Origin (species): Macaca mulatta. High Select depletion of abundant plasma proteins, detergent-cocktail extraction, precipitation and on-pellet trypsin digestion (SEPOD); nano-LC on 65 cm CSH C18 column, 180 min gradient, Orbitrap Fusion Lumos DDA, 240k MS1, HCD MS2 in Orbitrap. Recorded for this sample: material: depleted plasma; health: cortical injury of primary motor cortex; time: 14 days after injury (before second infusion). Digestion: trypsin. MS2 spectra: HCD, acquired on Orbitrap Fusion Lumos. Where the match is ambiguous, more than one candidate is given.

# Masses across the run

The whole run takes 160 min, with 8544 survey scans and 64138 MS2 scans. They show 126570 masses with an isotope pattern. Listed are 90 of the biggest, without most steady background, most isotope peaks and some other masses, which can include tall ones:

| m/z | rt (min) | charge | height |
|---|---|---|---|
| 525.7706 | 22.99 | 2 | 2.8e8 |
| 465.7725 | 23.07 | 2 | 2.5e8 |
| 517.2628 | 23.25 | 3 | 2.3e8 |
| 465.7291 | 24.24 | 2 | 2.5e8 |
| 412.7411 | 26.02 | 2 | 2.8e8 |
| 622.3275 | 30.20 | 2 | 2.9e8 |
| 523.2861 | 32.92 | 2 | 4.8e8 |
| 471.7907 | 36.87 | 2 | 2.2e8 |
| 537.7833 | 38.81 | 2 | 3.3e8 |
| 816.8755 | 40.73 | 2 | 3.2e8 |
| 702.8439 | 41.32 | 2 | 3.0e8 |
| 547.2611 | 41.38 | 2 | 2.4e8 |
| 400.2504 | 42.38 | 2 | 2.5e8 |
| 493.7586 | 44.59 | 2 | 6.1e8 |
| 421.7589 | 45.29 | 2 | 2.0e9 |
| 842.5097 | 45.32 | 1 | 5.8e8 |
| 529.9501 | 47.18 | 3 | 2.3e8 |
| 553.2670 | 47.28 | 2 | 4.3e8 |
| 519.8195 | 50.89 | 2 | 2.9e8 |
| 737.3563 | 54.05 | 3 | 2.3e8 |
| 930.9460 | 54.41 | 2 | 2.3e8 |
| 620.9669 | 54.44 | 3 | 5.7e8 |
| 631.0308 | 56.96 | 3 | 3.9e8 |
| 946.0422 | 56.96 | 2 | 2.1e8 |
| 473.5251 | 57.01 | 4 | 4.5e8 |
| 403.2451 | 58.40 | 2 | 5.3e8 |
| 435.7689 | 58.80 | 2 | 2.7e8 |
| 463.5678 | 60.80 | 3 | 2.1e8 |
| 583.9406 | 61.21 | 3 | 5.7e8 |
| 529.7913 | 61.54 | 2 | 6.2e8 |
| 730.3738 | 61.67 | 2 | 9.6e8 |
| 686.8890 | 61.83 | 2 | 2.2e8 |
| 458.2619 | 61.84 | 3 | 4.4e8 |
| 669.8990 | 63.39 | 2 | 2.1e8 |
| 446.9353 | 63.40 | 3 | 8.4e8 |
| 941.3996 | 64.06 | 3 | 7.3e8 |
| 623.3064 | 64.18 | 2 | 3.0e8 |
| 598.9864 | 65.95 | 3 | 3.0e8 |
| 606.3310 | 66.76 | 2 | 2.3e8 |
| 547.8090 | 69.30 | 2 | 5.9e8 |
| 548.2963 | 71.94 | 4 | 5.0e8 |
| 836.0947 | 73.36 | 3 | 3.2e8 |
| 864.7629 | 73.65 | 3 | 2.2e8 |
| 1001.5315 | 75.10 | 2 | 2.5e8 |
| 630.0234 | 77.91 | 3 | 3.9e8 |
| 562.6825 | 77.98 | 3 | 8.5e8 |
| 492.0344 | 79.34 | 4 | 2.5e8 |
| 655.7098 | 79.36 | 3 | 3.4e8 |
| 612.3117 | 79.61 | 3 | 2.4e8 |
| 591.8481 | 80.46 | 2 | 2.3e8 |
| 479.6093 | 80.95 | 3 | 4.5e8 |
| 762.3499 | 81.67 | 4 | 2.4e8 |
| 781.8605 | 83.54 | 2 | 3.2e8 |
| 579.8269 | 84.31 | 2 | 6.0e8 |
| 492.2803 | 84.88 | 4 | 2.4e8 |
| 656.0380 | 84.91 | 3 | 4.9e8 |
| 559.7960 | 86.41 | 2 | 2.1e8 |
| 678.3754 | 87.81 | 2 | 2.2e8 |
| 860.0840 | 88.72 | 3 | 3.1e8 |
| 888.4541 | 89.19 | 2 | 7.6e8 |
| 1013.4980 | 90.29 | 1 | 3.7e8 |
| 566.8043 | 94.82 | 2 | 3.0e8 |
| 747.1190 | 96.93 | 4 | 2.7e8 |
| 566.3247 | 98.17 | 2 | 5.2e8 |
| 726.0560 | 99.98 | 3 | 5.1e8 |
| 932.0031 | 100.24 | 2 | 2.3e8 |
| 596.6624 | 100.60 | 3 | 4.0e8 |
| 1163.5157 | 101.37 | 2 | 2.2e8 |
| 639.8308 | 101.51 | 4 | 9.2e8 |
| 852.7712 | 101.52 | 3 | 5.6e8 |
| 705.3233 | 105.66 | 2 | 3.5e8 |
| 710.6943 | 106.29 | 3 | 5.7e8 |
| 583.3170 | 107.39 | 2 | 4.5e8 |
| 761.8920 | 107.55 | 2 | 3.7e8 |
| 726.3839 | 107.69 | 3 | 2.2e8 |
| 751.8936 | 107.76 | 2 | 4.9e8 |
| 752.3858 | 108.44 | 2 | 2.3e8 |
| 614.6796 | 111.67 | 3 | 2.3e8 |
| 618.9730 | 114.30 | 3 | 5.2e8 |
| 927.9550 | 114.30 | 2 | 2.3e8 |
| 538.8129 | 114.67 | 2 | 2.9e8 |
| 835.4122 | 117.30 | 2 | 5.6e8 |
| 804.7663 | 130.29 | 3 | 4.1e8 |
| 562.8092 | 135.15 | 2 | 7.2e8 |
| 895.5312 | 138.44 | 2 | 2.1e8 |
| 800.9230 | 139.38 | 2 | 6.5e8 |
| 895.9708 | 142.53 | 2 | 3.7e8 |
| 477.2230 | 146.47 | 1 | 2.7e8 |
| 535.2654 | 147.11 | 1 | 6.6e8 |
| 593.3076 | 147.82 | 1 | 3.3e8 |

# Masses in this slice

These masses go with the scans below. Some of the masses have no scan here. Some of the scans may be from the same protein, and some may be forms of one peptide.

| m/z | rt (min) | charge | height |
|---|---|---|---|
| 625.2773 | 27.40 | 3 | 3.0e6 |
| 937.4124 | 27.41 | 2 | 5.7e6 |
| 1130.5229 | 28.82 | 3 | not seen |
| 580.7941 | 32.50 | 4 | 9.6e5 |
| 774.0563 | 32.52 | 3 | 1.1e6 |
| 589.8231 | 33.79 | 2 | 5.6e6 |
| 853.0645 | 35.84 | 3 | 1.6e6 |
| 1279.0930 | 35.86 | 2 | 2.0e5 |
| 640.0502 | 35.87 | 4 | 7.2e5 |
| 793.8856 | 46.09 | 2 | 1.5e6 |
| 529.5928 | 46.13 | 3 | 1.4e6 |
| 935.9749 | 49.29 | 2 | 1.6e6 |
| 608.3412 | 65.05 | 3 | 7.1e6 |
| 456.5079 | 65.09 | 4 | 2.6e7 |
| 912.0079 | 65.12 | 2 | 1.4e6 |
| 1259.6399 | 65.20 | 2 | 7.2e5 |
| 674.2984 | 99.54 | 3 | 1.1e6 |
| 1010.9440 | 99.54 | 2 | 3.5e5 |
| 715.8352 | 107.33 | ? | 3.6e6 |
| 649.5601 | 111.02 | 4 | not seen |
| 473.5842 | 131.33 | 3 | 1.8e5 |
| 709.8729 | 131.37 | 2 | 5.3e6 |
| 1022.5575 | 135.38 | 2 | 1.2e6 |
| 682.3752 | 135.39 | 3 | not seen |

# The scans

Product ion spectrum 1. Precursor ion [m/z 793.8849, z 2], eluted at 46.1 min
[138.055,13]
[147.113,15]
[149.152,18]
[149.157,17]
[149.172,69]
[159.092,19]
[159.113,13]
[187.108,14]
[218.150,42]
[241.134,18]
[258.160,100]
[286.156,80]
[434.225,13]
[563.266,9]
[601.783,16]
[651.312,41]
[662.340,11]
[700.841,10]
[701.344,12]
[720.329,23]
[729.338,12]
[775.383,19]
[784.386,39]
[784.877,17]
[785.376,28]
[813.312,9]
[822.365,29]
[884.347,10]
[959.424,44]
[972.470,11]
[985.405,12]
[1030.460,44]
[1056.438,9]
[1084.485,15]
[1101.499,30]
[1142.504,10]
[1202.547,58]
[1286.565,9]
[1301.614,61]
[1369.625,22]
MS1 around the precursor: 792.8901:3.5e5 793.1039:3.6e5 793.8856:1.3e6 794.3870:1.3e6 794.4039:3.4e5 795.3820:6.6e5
Annotation: 258.160 [a2], 286.156 [b2], 1301.614 [y12], 1202.547 [y11], 959.424 [y8], 1030.460 [y9], 218.150 [y2], 651.312 [y12 2+], 1101.499 [y10], 822.365 [y7], 785.376 [prec-NH3 2+], 1369.625 [b12], 159.092 [immonium W], 784.877 [prec-H2O 2+], 601.783 [y11 2+], 147.113 [y1], 434.225 [y4], 701.344 [y13 2+ iso1], 662.340 [y6], 700.841 [y13 2+], 563.266 [y5]
Call: WVVTAAHC[+57.0215]VETDAK (confident)

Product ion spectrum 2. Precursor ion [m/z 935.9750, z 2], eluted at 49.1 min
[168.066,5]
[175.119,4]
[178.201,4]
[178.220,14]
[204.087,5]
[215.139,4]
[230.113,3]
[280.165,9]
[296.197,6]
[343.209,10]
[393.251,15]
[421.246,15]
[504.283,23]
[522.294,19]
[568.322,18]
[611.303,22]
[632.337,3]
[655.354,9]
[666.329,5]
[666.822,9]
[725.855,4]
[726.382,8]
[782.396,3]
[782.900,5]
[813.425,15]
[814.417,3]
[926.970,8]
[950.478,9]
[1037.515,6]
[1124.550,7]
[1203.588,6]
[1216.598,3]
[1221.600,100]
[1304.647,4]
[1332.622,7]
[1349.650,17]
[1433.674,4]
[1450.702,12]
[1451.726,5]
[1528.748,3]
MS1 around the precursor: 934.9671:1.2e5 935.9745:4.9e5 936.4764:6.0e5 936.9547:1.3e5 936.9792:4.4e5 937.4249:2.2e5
Annotation: 1221.600 [y13], 504.283 [b5-H2O], 611.303 [y13 2+], 522.294 [b5], 568.322 [y6], 1349.650 [y14], 393.251 [a4], 421.246 [b4], 813.425 [y9], 1450.702 [y15], 343.209 [y3], 655.354 [y7], 666.822 [y14-NH3 2+], 280.165 [a3], 950.478 [y10], 926.970 [prec-H2O 2+], 726.382 [y8], 1124.550 [y12], 1332.622 [y14-NH3], 1037.515 [y11], 1203.588 [y13-H2O], 782.900 [y16 2+ iso1], 666.329 [y14-H2O 2+], 215.139 [int(LT)], 725.855 [y15 2+], 1433.674 [y15-NH3], 175.119 [y1], 782.396 [y16 2+], 1216.598 [b12], 230.113 [int(TQ)], 632.337 [b6-H2O], 1528.748 [b16]
Call: [-17.0265]-QPVLTQPSSHSASPGAPAR (confident)

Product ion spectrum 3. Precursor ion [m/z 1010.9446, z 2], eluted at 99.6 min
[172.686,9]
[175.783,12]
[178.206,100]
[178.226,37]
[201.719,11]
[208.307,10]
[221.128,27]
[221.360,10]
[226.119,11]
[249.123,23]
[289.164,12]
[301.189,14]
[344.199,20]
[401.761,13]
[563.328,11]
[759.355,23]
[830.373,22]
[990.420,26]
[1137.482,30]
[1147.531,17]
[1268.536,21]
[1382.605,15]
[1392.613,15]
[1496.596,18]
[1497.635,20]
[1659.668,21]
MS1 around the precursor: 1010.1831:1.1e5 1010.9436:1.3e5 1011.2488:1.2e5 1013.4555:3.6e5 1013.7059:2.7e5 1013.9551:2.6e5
Annotation: 1137.482 [y10], 221.128 [a2], 990.420 [y9], 759.355 [y7], 249.123 [b2], 1659.668 [y14], 1268.536 [y11], 344.199 [b3-H2O], 1496.596 [y13], 289.164 [y3]
Call: FTIYNNMFC[+57.0215]AGFHEGGR (confident)

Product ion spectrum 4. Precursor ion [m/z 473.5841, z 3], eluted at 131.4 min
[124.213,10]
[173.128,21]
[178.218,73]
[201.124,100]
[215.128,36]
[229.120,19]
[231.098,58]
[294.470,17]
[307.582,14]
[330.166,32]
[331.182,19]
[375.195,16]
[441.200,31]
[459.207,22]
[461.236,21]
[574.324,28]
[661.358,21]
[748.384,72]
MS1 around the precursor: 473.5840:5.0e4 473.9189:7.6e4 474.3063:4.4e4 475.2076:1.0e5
Annotation: 201.124 [a2], 748.384 [y7], 231.098 [int(TE)], 330.166 [b3], 441.200 [b4-H2O], 574.324 [y5], 459.207 [b4], 661.358 [y6], 461.236 [y4], 229.120 [b2], 331.182 [y6 2+]
Call: DITEVISSLENAK (confident)

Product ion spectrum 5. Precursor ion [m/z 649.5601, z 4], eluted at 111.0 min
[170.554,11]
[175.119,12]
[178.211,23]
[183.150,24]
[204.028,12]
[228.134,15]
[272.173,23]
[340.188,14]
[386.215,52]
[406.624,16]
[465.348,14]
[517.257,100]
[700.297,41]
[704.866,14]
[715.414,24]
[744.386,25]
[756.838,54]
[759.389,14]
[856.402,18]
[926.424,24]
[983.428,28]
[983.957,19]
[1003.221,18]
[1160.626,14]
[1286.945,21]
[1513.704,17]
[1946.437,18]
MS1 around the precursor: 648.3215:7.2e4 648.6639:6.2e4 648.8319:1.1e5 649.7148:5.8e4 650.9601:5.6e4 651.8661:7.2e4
Annotation: 517.257 [y4], 756.838 [b14 2+], 386.215 [y3], 700.297 [b13 2+], 744.386 [y6], 926.424 [b17 2+], 272.173 [y2], 856.402 [y7-NH3], 228.134 [int(NL)], 340.188 [int(PIE)], 175.119 [y1]
Call: GMDMGAKVPDEHMIPIENLMNPR (fairly confident)

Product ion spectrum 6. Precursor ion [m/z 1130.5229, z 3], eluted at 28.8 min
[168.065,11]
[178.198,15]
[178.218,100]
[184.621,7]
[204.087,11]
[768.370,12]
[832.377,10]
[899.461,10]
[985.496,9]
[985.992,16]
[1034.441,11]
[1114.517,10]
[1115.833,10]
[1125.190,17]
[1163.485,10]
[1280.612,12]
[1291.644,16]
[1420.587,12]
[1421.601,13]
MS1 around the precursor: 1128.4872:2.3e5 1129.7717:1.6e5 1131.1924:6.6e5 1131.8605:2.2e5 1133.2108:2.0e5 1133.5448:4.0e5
Annotation: nothing assigned
Call: none found

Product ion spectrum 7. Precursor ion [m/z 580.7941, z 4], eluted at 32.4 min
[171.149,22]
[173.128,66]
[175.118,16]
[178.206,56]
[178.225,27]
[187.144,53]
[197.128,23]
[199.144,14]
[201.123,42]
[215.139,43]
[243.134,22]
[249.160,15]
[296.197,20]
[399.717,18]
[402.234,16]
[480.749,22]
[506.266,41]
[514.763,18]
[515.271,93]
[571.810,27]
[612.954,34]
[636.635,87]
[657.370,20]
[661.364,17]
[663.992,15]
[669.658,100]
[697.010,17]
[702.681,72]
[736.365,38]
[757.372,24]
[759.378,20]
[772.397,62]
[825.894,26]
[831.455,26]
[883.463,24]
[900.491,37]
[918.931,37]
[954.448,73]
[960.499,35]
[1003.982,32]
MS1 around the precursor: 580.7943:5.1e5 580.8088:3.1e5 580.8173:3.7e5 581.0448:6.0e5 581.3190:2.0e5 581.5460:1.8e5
Annotation: 669.658 [y17 3+], 636.635 [y16 3+], 954.448 [y16 2+], 702.681 [y18 3+], 173.128 [int(TV-CO)], 187.144 [a2], 215.139 [b2], 201.123 [int(TV)], 736.365 [y19 3+], 918.931 [y15 2+], 612.954 [y15 3+], 1003.982 [y17 2+], 825.894 [y13 2+], 757.372 [y12 2+], 197.128 [b2-H2O], 171.149 [int(VV-CO)], 243.134 [int(IE)], 296.197 [b3-H2O], 399.717 [y6 2+], 514.763 [y8 2+], 661.364 [y5], 175.118 [y1], 199.144 [int(VV)]
Call: ITVVAGEHNIEETEHTEQKR (confident)

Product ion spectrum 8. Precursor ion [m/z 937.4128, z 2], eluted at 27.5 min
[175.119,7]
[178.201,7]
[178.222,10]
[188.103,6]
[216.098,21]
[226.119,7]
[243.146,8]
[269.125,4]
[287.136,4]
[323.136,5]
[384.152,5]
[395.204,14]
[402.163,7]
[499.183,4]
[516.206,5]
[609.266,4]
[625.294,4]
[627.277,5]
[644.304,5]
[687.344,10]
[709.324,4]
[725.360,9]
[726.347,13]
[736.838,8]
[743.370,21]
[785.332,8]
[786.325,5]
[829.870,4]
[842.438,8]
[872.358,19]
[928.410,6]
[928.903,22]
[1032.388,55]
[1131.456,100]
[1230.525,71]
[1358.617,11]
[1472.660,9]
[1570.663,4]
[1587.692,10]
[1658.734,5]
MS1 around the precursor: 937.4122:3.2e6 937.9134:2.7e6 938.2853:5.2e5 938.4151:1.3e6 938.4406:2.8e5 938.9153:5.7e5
Annotation: 1131.456 [y9], 1230.525 [y10], 1032.388 [y8], 928.903 [prec-NH3 2+], 216.098 [b2], 743.370 [b7], 872.358 [y7], 395.204 [y3], 726.347 [b7-NH3], 1358.617 [y11], 1587.692 [y13], 725.360 [b7-H2O], 1472.660 [y12], 785.332 [y6], 842.438 [b8], 243.146 [int(NK)], 736.838 [y12 2+], 402.163 [b4], 175.119 [y1], 928.410 [prec-H2O 2+], 188.103 [a2], 1658.734 [y14], 516.206 [b5], 644.304 [b6], 384.152 [b4-H2O], 627.277 [b6-NH3], 1570.663 [y13-NH3], 287.136 [b3], 269.125 [b3-H2O], 829.870 [y14 2+], 499.183 [b5-NH3], 625.294 [y5]
Call: NTADNKVVC[+57.0215]SC[+57.0215]TEGYR (confident)

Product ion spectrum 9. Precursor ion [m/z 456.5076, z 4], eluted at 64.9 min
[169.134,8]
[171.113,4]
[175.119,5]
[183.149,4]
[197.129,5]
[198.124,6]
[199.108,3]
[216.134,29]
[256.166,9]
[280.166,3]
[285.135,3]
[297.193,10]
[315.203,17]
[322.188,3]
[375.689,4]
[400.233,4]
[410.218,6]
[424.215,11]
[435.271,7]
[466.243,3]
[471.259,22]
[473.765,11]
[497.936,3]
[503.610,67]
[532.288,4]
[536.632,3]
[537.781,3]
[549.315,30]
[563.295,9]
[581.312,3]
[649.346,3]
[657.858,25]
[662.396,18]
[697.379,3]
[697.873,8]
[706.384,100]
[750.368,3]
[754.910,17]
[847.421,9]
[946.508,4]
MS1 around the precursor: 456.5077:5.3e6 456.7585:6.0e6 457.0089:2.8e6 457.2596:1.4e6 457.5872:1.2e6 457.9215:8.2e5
Annotation: 706.384 [y11 2+], 503.610 [y12 3+], 549.315 [y4], 216.134 [b2], 657.858 [y10 2+], 471.259 [y11 3+], 662.396 [y5], 754.910 [y12 2+], 315.203 [b3], 473.765 [y7 2+], 297.193 [b3-H2O], 563.295 [int(PPPRD)], 169.134 [int(VP-CO)], 697.873 [y11-NH3 2+], 435.271 [y3], 198.124 [b2-H2O], 175.119 [y1], 197.129 [int(VP)], 400.233 [y6 2+], 532.288 [y4-NH3], 466.243 [int(PPRD)], 285.135 [int(FH)], 199.108 [b2-NH3], 322.188 [y2], 536.632 [y13 3+], 750.368 [int(PPRDFH)], 581.312 [b10 2+], 697.379 [y11-H2O 2+], 649.346 [y10-NH3 2+]
Call: SKVPPPRDFHINLFR (confident)

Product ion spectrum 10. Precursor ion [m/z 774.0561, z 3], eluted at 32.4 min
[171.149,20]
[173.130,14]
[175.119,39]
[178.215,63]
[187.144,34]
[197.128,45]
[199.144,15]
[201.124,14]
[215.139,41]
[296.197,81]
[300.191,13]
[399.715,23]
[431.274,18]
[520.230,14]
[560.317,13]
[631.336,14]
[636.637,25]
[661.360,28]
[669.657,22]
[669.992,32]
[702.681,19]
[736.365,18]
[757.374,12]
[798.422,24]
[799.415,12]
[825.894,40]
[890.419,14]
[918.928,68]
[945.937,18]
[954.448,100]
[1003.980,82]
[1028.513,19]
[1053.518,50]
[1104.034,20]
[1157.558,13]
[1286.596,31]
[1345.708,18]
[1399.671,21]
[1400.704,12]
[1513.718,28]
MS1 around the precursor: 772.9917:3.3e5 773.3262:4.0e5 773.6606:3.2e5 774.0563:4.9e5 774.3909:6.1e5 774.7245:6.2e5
The same neutral mass as scan 7, at another charge and at about the same time. Shared peaks include that scan's y12 2+, y13 2+, y15 2+, y16 2+, y17 2+, y17 3+, y18 3+ and y19 3+.
Annotation: 954.448 [y16 2+], 1003.980 [y17 2+], 296.197 [b3-H2O], 918.928 [y15 2+], 1053.518 [y18 2+], 197.128 [b2-H2O], 215.139 [b2], 825.894 [y13 2+], 175.119 [y1], 187.144 [a2], 669.992 [y17 3+ iso1], 1286.596 [y10], 1513.718 [y12], 661.360 [y5], 798.422 [y6], 399.715 [y6 2+], 669.657 [y17 3+], 1399.671 [y11], 1104.034 [y19 2+], 171.149 [int(VV-CO)], 1028.513 [y8], 702.681 [y18 3+], 431.274 [y3], 736.365 [y19 3+], 945.937 [y16-NH3 2+], 199.144 [int(VV)], 201.124 [int(TV)], 890.419 [y14 2+], 173.130 [int(TV-CO)], 560.317 [y4], 1157.558 [y9], 300.191 [int(TVV)], 757.374 [y12 2+]
Call: ITVVAGEHNIEETEHTEQKR (confident)

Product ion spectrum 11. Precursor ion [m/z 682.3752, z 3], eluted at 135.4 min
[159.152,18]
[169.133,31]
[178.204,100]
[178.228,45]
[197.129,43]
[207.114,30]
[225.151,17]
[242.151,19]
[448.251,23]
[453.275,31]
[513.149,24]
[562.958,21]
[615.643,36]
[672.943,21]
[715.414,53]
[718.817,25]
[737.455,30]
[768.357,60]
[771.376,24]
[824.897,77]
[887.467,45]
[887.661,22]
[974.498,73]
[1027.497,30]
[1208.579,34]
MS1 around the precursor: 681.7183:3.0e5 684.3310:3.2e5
Annotation: 974.498 [y10], 715.414 [y7], 887.467 [y9], 1208.579 [y12], 737.455 [b7], 448.251 [y4], 242.151 [b2]
Call: QLVVSPLVSFSGDGPISSVR via the M+1 peak (fairly confident)

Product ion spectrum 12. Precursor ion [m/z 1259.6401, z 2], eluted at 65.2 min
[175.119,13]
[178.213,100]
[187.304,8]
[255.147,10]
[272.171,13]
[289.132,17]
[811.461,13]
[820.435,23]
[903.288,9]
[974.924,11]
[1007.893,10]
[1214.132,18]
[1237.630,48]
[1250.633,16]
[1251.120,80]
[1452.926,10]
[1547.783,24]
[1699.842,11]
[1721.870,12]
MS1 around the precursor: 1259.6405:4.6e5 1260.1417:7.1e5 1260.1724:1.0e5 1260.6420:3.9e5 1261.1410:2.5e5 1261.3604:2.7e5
Annotation: 1251.120 [prec-NH3 2+], 1547.783 [y14], 820.435 [y7], 289.132 [int(C[+57.0215]K)], 1250.633 [prec-H2O 2+], 272.171 [y2], 811.461 [b7], 175.119 [y1], 255.147 [y2-NH3]
Call: AVC[+57.0215]KPVRC[+57.0215]PAPVSFENGIYTPR (tentative)

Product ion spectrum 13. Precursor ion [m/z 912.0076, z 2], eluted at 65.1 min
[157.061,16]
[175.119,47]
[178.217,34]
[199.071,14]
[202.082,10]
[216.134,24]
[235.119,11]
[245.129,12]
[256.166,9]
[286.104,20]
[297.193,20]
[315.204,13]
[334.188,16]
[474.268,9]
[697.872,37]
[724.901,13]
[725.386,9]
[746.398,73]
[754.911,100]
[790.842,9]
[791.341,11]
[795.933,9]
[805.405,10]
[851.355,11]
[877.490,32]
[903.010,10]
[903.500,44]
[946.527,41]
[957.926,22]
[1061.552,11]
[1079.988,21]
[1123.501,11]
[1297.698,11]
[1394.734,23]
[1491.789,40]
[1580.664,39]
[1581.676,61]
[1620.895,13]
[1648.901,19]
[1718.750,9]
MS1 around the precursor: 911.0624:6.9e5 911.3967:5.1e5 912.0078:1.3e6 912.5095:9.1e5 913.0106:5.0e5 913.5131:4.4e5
Same neutral mass as scan 9, in a different charge state and at about the same time. Shared peaks include that scan's b2, b3, y1 and y12 2+.
Annotation: 754.911 [y12 2+], 746.398 [y12-NH3 2+], 175.119 [y1], 903.500 [prec-NH3 2+], 946.527 [y7], 1491.789 [y12-NH3], 697.872 [y11-NH3 2+], 877.490 [b8], 216.134 [b2], 1394.734 [y11-NH3], 297.193 [b3-H2O], 1648.901 [b14], 1620.895 [a14], 315.204 [b3], 1061.552 [y8], 903.010 [prec-H2O 2+], 795.933 [y13-NH3 2+]
Call: SKVPPPRDFHINLFR (fairly confident)

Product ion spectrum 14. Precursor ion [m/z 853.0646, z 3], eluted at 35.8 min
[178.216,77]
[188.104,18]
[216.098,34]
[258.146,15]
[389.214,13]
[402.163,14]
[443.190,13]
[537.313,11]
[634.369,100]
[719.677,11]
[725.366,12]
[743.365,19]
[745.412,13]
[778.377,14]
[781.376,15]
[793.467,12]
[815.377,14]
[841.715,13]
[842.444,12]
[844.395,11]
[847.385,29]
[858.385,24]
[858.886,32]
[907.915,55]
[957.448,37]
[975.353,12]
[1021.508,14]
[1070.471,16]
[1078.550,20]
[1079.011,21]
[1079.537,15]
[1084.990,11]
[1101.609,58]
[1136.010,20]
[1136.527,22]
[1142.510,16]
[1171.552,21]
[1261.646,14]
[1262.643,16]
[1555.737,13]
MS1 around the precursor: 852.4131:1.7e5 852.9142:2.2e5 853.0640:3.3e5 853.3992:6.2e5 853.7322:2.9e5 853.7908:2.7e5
Against scan 8, this peptide measures about 683.36 Da heavier. The peaks in common include scan 8's b2, b4, b7 and b8. Moved by the same mass, divided by the ion's charge: that scan's y3 to 1078.550 (y9 here), y7 to 1555.737 (y13 here), y14 2+ to 1171.552 (y20 2+ here).
Annotation: 907.915 [y15 2+], 957.448 [y16 2+], 216.098 [b2], 858.886 [y14 2+ iso1], 847.385 [prec-NH3 3+], 858.385 [y14 2+], 1171.552 [y20 2+], 1078.550 [y9], 1136.010 [y19 2+], 743.365 [b7], 188.104 [a2], 258.146 [y2-NH3], 1021.508 [y17 2+], 778.377 [y13 2+], 402.163 [b4], 1555.737 [y13], 389.214 [y3], 842.444 [b8], 725.366 [b7-H2O], 1084.990 [b19 2+]
Call: NTADNKVVC[+57.0215]SC[+57.0215]TEGYRLAENQK (fairly confident)
Another precursor seems to contribute: AAGNEC[+57.0215]PELQPPVHGK/2 at m/z 852.41, with 443.190 [b5], 537.313 [y5], 634.369 [y6], 1101.609 [y10], 1261.646 [y11]

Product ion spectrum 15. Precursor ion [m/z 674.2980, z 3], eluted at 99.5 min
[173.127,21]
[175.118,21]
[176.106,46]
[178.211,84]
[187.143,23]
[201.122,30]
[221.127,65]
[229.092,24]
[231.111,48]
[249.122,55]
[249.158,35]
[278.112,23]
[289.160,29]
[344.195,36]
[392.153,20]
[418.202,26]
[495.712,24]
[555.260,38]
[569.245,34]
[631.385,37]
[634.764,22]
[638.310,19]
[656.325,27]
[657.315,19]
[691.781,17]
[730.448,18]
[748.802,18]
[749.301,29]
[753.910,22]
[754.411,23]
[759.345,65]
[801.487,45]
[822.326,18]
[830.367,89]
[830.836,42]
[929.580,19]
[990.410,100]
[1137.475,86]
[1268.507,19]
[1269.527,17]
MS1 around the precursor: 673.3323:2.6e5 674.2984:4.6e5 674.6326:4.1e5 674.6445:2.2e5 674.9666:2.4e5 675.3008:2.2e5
Same neutral mass as scan 3, in a different charge state and at about the same time. The peaks in common include that scan's b2, y3, y7, y9 and y10.
Annotation: 990.410 [y9], 1137.475 [y10], 221.127 [a2], 759.345 [y7], 249.122 [b2], 231.111 [b2-H2O], 555.260 [y5], 344.195 [b3-H2O], 569.245 [y10 2+], 289.160 [y3], 749.301 [y13 2+ iso1], 418.202 [y4], 229.092 [int(NN)], 495.712 [y9 2+], 278.112 [int(YN)], 634.764 [y11 2+], 175.118 [y1], 392.153 [int(YNN)], 1268.507 [y11], 748.802 [y13 2+], 691.781 [y12 2+]
Call: FTIYNNMFC[+57.0215]AGFHEGGR (confident)

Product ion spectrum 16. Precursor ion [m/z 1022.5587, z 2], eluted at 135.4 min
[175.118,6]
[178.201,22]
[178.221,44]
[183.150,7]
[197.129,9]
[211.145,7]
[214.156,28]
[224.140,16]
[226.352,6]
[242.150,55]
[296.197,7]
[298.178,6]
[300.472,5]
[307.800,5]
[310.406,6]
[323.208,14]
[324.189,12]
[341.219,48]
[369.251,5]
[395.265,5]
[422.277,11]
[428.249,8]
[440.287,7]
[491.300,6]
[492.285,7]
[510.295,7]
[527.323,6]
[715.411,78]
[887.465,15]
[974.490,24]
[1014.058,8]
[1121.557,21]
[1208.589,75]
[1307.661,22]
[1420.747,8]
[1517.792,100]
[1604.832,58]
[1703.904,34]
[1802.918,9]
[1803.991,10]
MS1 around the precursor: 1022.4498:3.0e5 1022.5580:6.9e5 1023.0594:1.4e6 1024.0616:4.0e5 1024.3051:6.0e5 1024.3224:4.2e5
Annotation: 1517.792 [y15], 715.411 [y7], 1208.589 [y12], 1604.832 [y16], 242.150 [b2], 341.219 [b3], 1703.904 [y17], 214.156 [a2], 974.490 [y10], 1307.661 [y13], 1121.557 [y11], 224.140 [b2-H2O], 887.465 [y9], 323.208 [b3-H2O], 324.189 [b3-NH3], 422.277 [b4-H2O], 1420.747 [y14], 1014.058 [prec-NH3 2+], 510.295 [b5-NH3], 211.145 [int(PL)], 440.287 [b4], 183.150 [int(PL-CO)], 527.323 [b5], 298.178 [int(SPL)], 175.118 [y1]
Call: QLVVSPLVSFSGDGPISSVR (confident)

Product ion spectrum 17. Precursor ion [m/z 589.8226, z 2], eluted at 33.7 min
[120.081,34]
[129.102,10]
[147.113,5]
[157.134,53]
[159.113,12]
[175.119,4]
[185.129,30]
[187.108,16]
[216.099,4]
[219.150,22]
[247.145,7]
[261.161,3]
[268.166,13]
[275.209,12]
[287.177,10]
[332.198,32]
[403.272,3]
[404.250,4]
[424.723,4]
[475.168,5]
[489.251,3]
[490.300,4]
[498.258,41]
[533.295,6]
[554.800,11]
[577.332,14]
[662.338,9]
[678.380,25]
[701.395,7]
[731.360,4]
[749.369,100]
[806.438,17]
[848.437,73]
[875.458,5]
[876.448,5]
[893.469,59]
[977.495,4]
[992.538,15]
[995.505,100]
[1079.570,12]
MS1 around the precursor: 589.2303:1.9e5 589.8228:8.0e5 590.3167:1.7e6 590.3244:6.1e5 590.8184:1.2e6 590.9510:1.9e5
Annotation: 893.469 [y8], 678.380 [y6], 806.438 [y7], 187.108 [b2], 992.538 [y9], 577.332 [y5], 268.166 [b3-H2O], 1079.570 [y10], 159.113 [a2], 876.448 [y8-NH3], 875.458 [y8-H2O], 490.300 [y4], 175.119 [y1]
Call: VSVSQTSTLTR (confident)

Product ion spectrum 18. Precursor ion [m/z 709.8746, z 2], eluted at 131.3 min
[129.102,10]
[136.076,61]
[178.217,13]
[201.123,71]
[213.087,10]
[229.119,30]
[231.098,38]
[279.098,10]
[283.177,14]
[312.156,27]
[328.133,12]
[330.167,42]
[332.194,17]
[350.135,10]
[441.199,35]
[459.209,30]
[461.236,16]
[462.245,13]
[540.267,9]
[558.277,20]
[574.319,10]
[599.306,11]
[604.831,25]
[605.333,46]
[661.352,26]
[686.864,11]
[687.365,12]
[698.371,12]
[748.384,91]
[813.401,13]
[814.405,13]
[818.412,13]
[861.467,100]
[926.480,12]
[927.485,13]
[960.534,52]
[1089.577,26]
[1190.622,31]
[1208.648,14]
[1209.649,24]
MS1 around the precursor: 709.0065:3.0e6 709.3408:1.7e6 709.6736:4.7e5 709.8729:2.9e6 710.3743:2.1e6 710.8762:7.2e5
Same neutral mass as scan 4, in a different charge state and at about the same time. Shared peaks include that scan's b2, b3, b4, y4, y5, y6 and y7.
Annotation: 861.467 [y8], 748.384 [y7], 201.123 [a2], 960.534 [y9], 330.167 [b3], 231.098 [int(TE)], 441.199 [b4-H2O], 1190.622 [y11], 459.209 [b4], 229.119 [b2], 312.156 [b3-H2O], 1089.577 [y10], 661.352 [y6], 558.277 [b5], 332.194 [y3], 461.236 [y4], 129.102 [y1-H2O], 574.319 [y5], 213.087 [int(TE-H2O)], 540.267 [b5-H2O]
Call: DITEVISSLENAK (confident)

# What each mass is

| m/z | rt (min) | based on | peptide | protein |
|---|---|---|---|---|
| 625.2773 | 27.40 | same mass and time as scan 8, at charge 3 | NTADNKVVC[+57.0215]SC[+57.0215]TEGYR | Coagulation factor IX (F7G6J5) |
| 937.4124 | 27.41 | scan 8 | NTADNKVVC[+57.0215]SC[+57.0215]TEGYR | Coagulation factor IX (F7G6J5) |
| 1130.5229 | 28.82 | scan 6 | not assigned | - |
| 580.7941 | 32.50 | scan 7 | ITVVAGEHNIEETEHTEQKR | Coagulation factor IX (F7G6J5) |
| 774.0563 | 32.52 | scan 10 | ITVVAGEHNIEETEHTEQKR | Coagulation factor IX (F7G6J5) |
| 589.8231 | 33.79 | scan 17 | VSVSQTSTLTR | Coagulation factor IX (F7G6J5) |
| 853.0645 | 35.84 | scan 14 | NTADNKVVC[+57.0215]SC[+57.0215]TEGYRLAENQK | Coagulation factor IX (F7G6J5) |
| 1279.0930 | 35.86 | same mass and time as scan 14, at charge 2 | NTADNKVVC[+57.0215]SC[+57.0215]TEGYRLAENQK | Coagulation factor IX (F7G6J5) |
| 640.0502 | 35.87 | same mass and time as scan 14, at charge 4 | NTADNKVVC[+57.0215]SC[+57.0215]TEGYRLAENQK | Coagulation factor IX (F7G6J5) |
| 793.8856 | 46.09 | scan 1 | WVVTAAHC[+57.0215]VETDAK | Coagulation factor IX (F7G6J5) |
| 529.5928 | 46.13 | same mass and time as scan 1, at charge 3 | WVVTAAHC[+57.0215]VETDAK | Coagulation factor IX (F7G6J5) |
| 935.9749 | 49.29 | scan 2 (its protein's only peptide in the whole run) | [-17.0265]-QPVLTQPSSHSASPGAPAR | IGLV5-95 (rests on one peptide) |
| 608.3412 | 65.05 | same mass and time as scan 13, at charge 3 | SKVPPPRDFHINLFR | Complement C2 (A0A8J8XKY4) |
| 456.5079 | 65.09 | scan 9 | SKVPPPRDFHINLFR | Complement C2 (A0A8J8XKY4) |
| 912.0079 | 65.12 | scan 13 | SKVPPPRDFHINLFR | Complement C2 (A0A8J8XKY4) |
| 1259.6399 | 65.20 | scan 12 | AVC[+57.0215]KPVRC[+57.0215]PAPVSFENGIYTPR (uncertain) | Complement C2 (A0A8J8XKY4), if the peptide is right |
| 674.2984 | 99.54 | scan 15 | FTIYNNMFC[+57.0215]AGFHEGGR | Coagulation factor IX (F7G6J5) |
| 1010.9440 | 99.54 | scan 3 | FTIYNNMFC[+57.0215]AGFHEGGR | Coagulation factor IX (F7G6J5) |
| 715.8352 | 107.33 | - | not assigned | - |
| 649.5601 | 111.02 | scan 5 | GMDMGAKVPDEHMIPIENLMNPR | Prolow-density lipoprotein receptor-related protein 1 (G7N7F0) |
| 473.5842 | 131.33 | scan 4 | DITEVISSLENAK | Complement C2 (A0A8J8XKY4) |
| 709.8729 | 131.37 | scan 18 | DITEVISSLENAK | Complement C2 (A0A8J8XKY4) |
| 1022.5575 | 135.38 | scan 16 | QLVVSPLVSFSGDGPISSVR | TIE1 |
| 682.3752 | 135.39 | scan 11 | QLVVSPLVSFSGDGPISSVR via the M+1 peak | TIE1 |

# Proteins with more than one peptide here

- Scans 1, 3, 7, 8, 10, 14, 15 and 17: 6 peptides of Coagulation factor IX (F9, F7G6J5). These scans cover residues 147-168, 181-191, 261-294 and 388-404 of its 461 residues.
- Scans 4, 9, 13 and 18: 2 peptides of Complement C2 (EGK_14737, A0A8J8XKY4). These scans cover residues 315-327 and 720-734 of its 752 residues. Scan 12 may belong here too.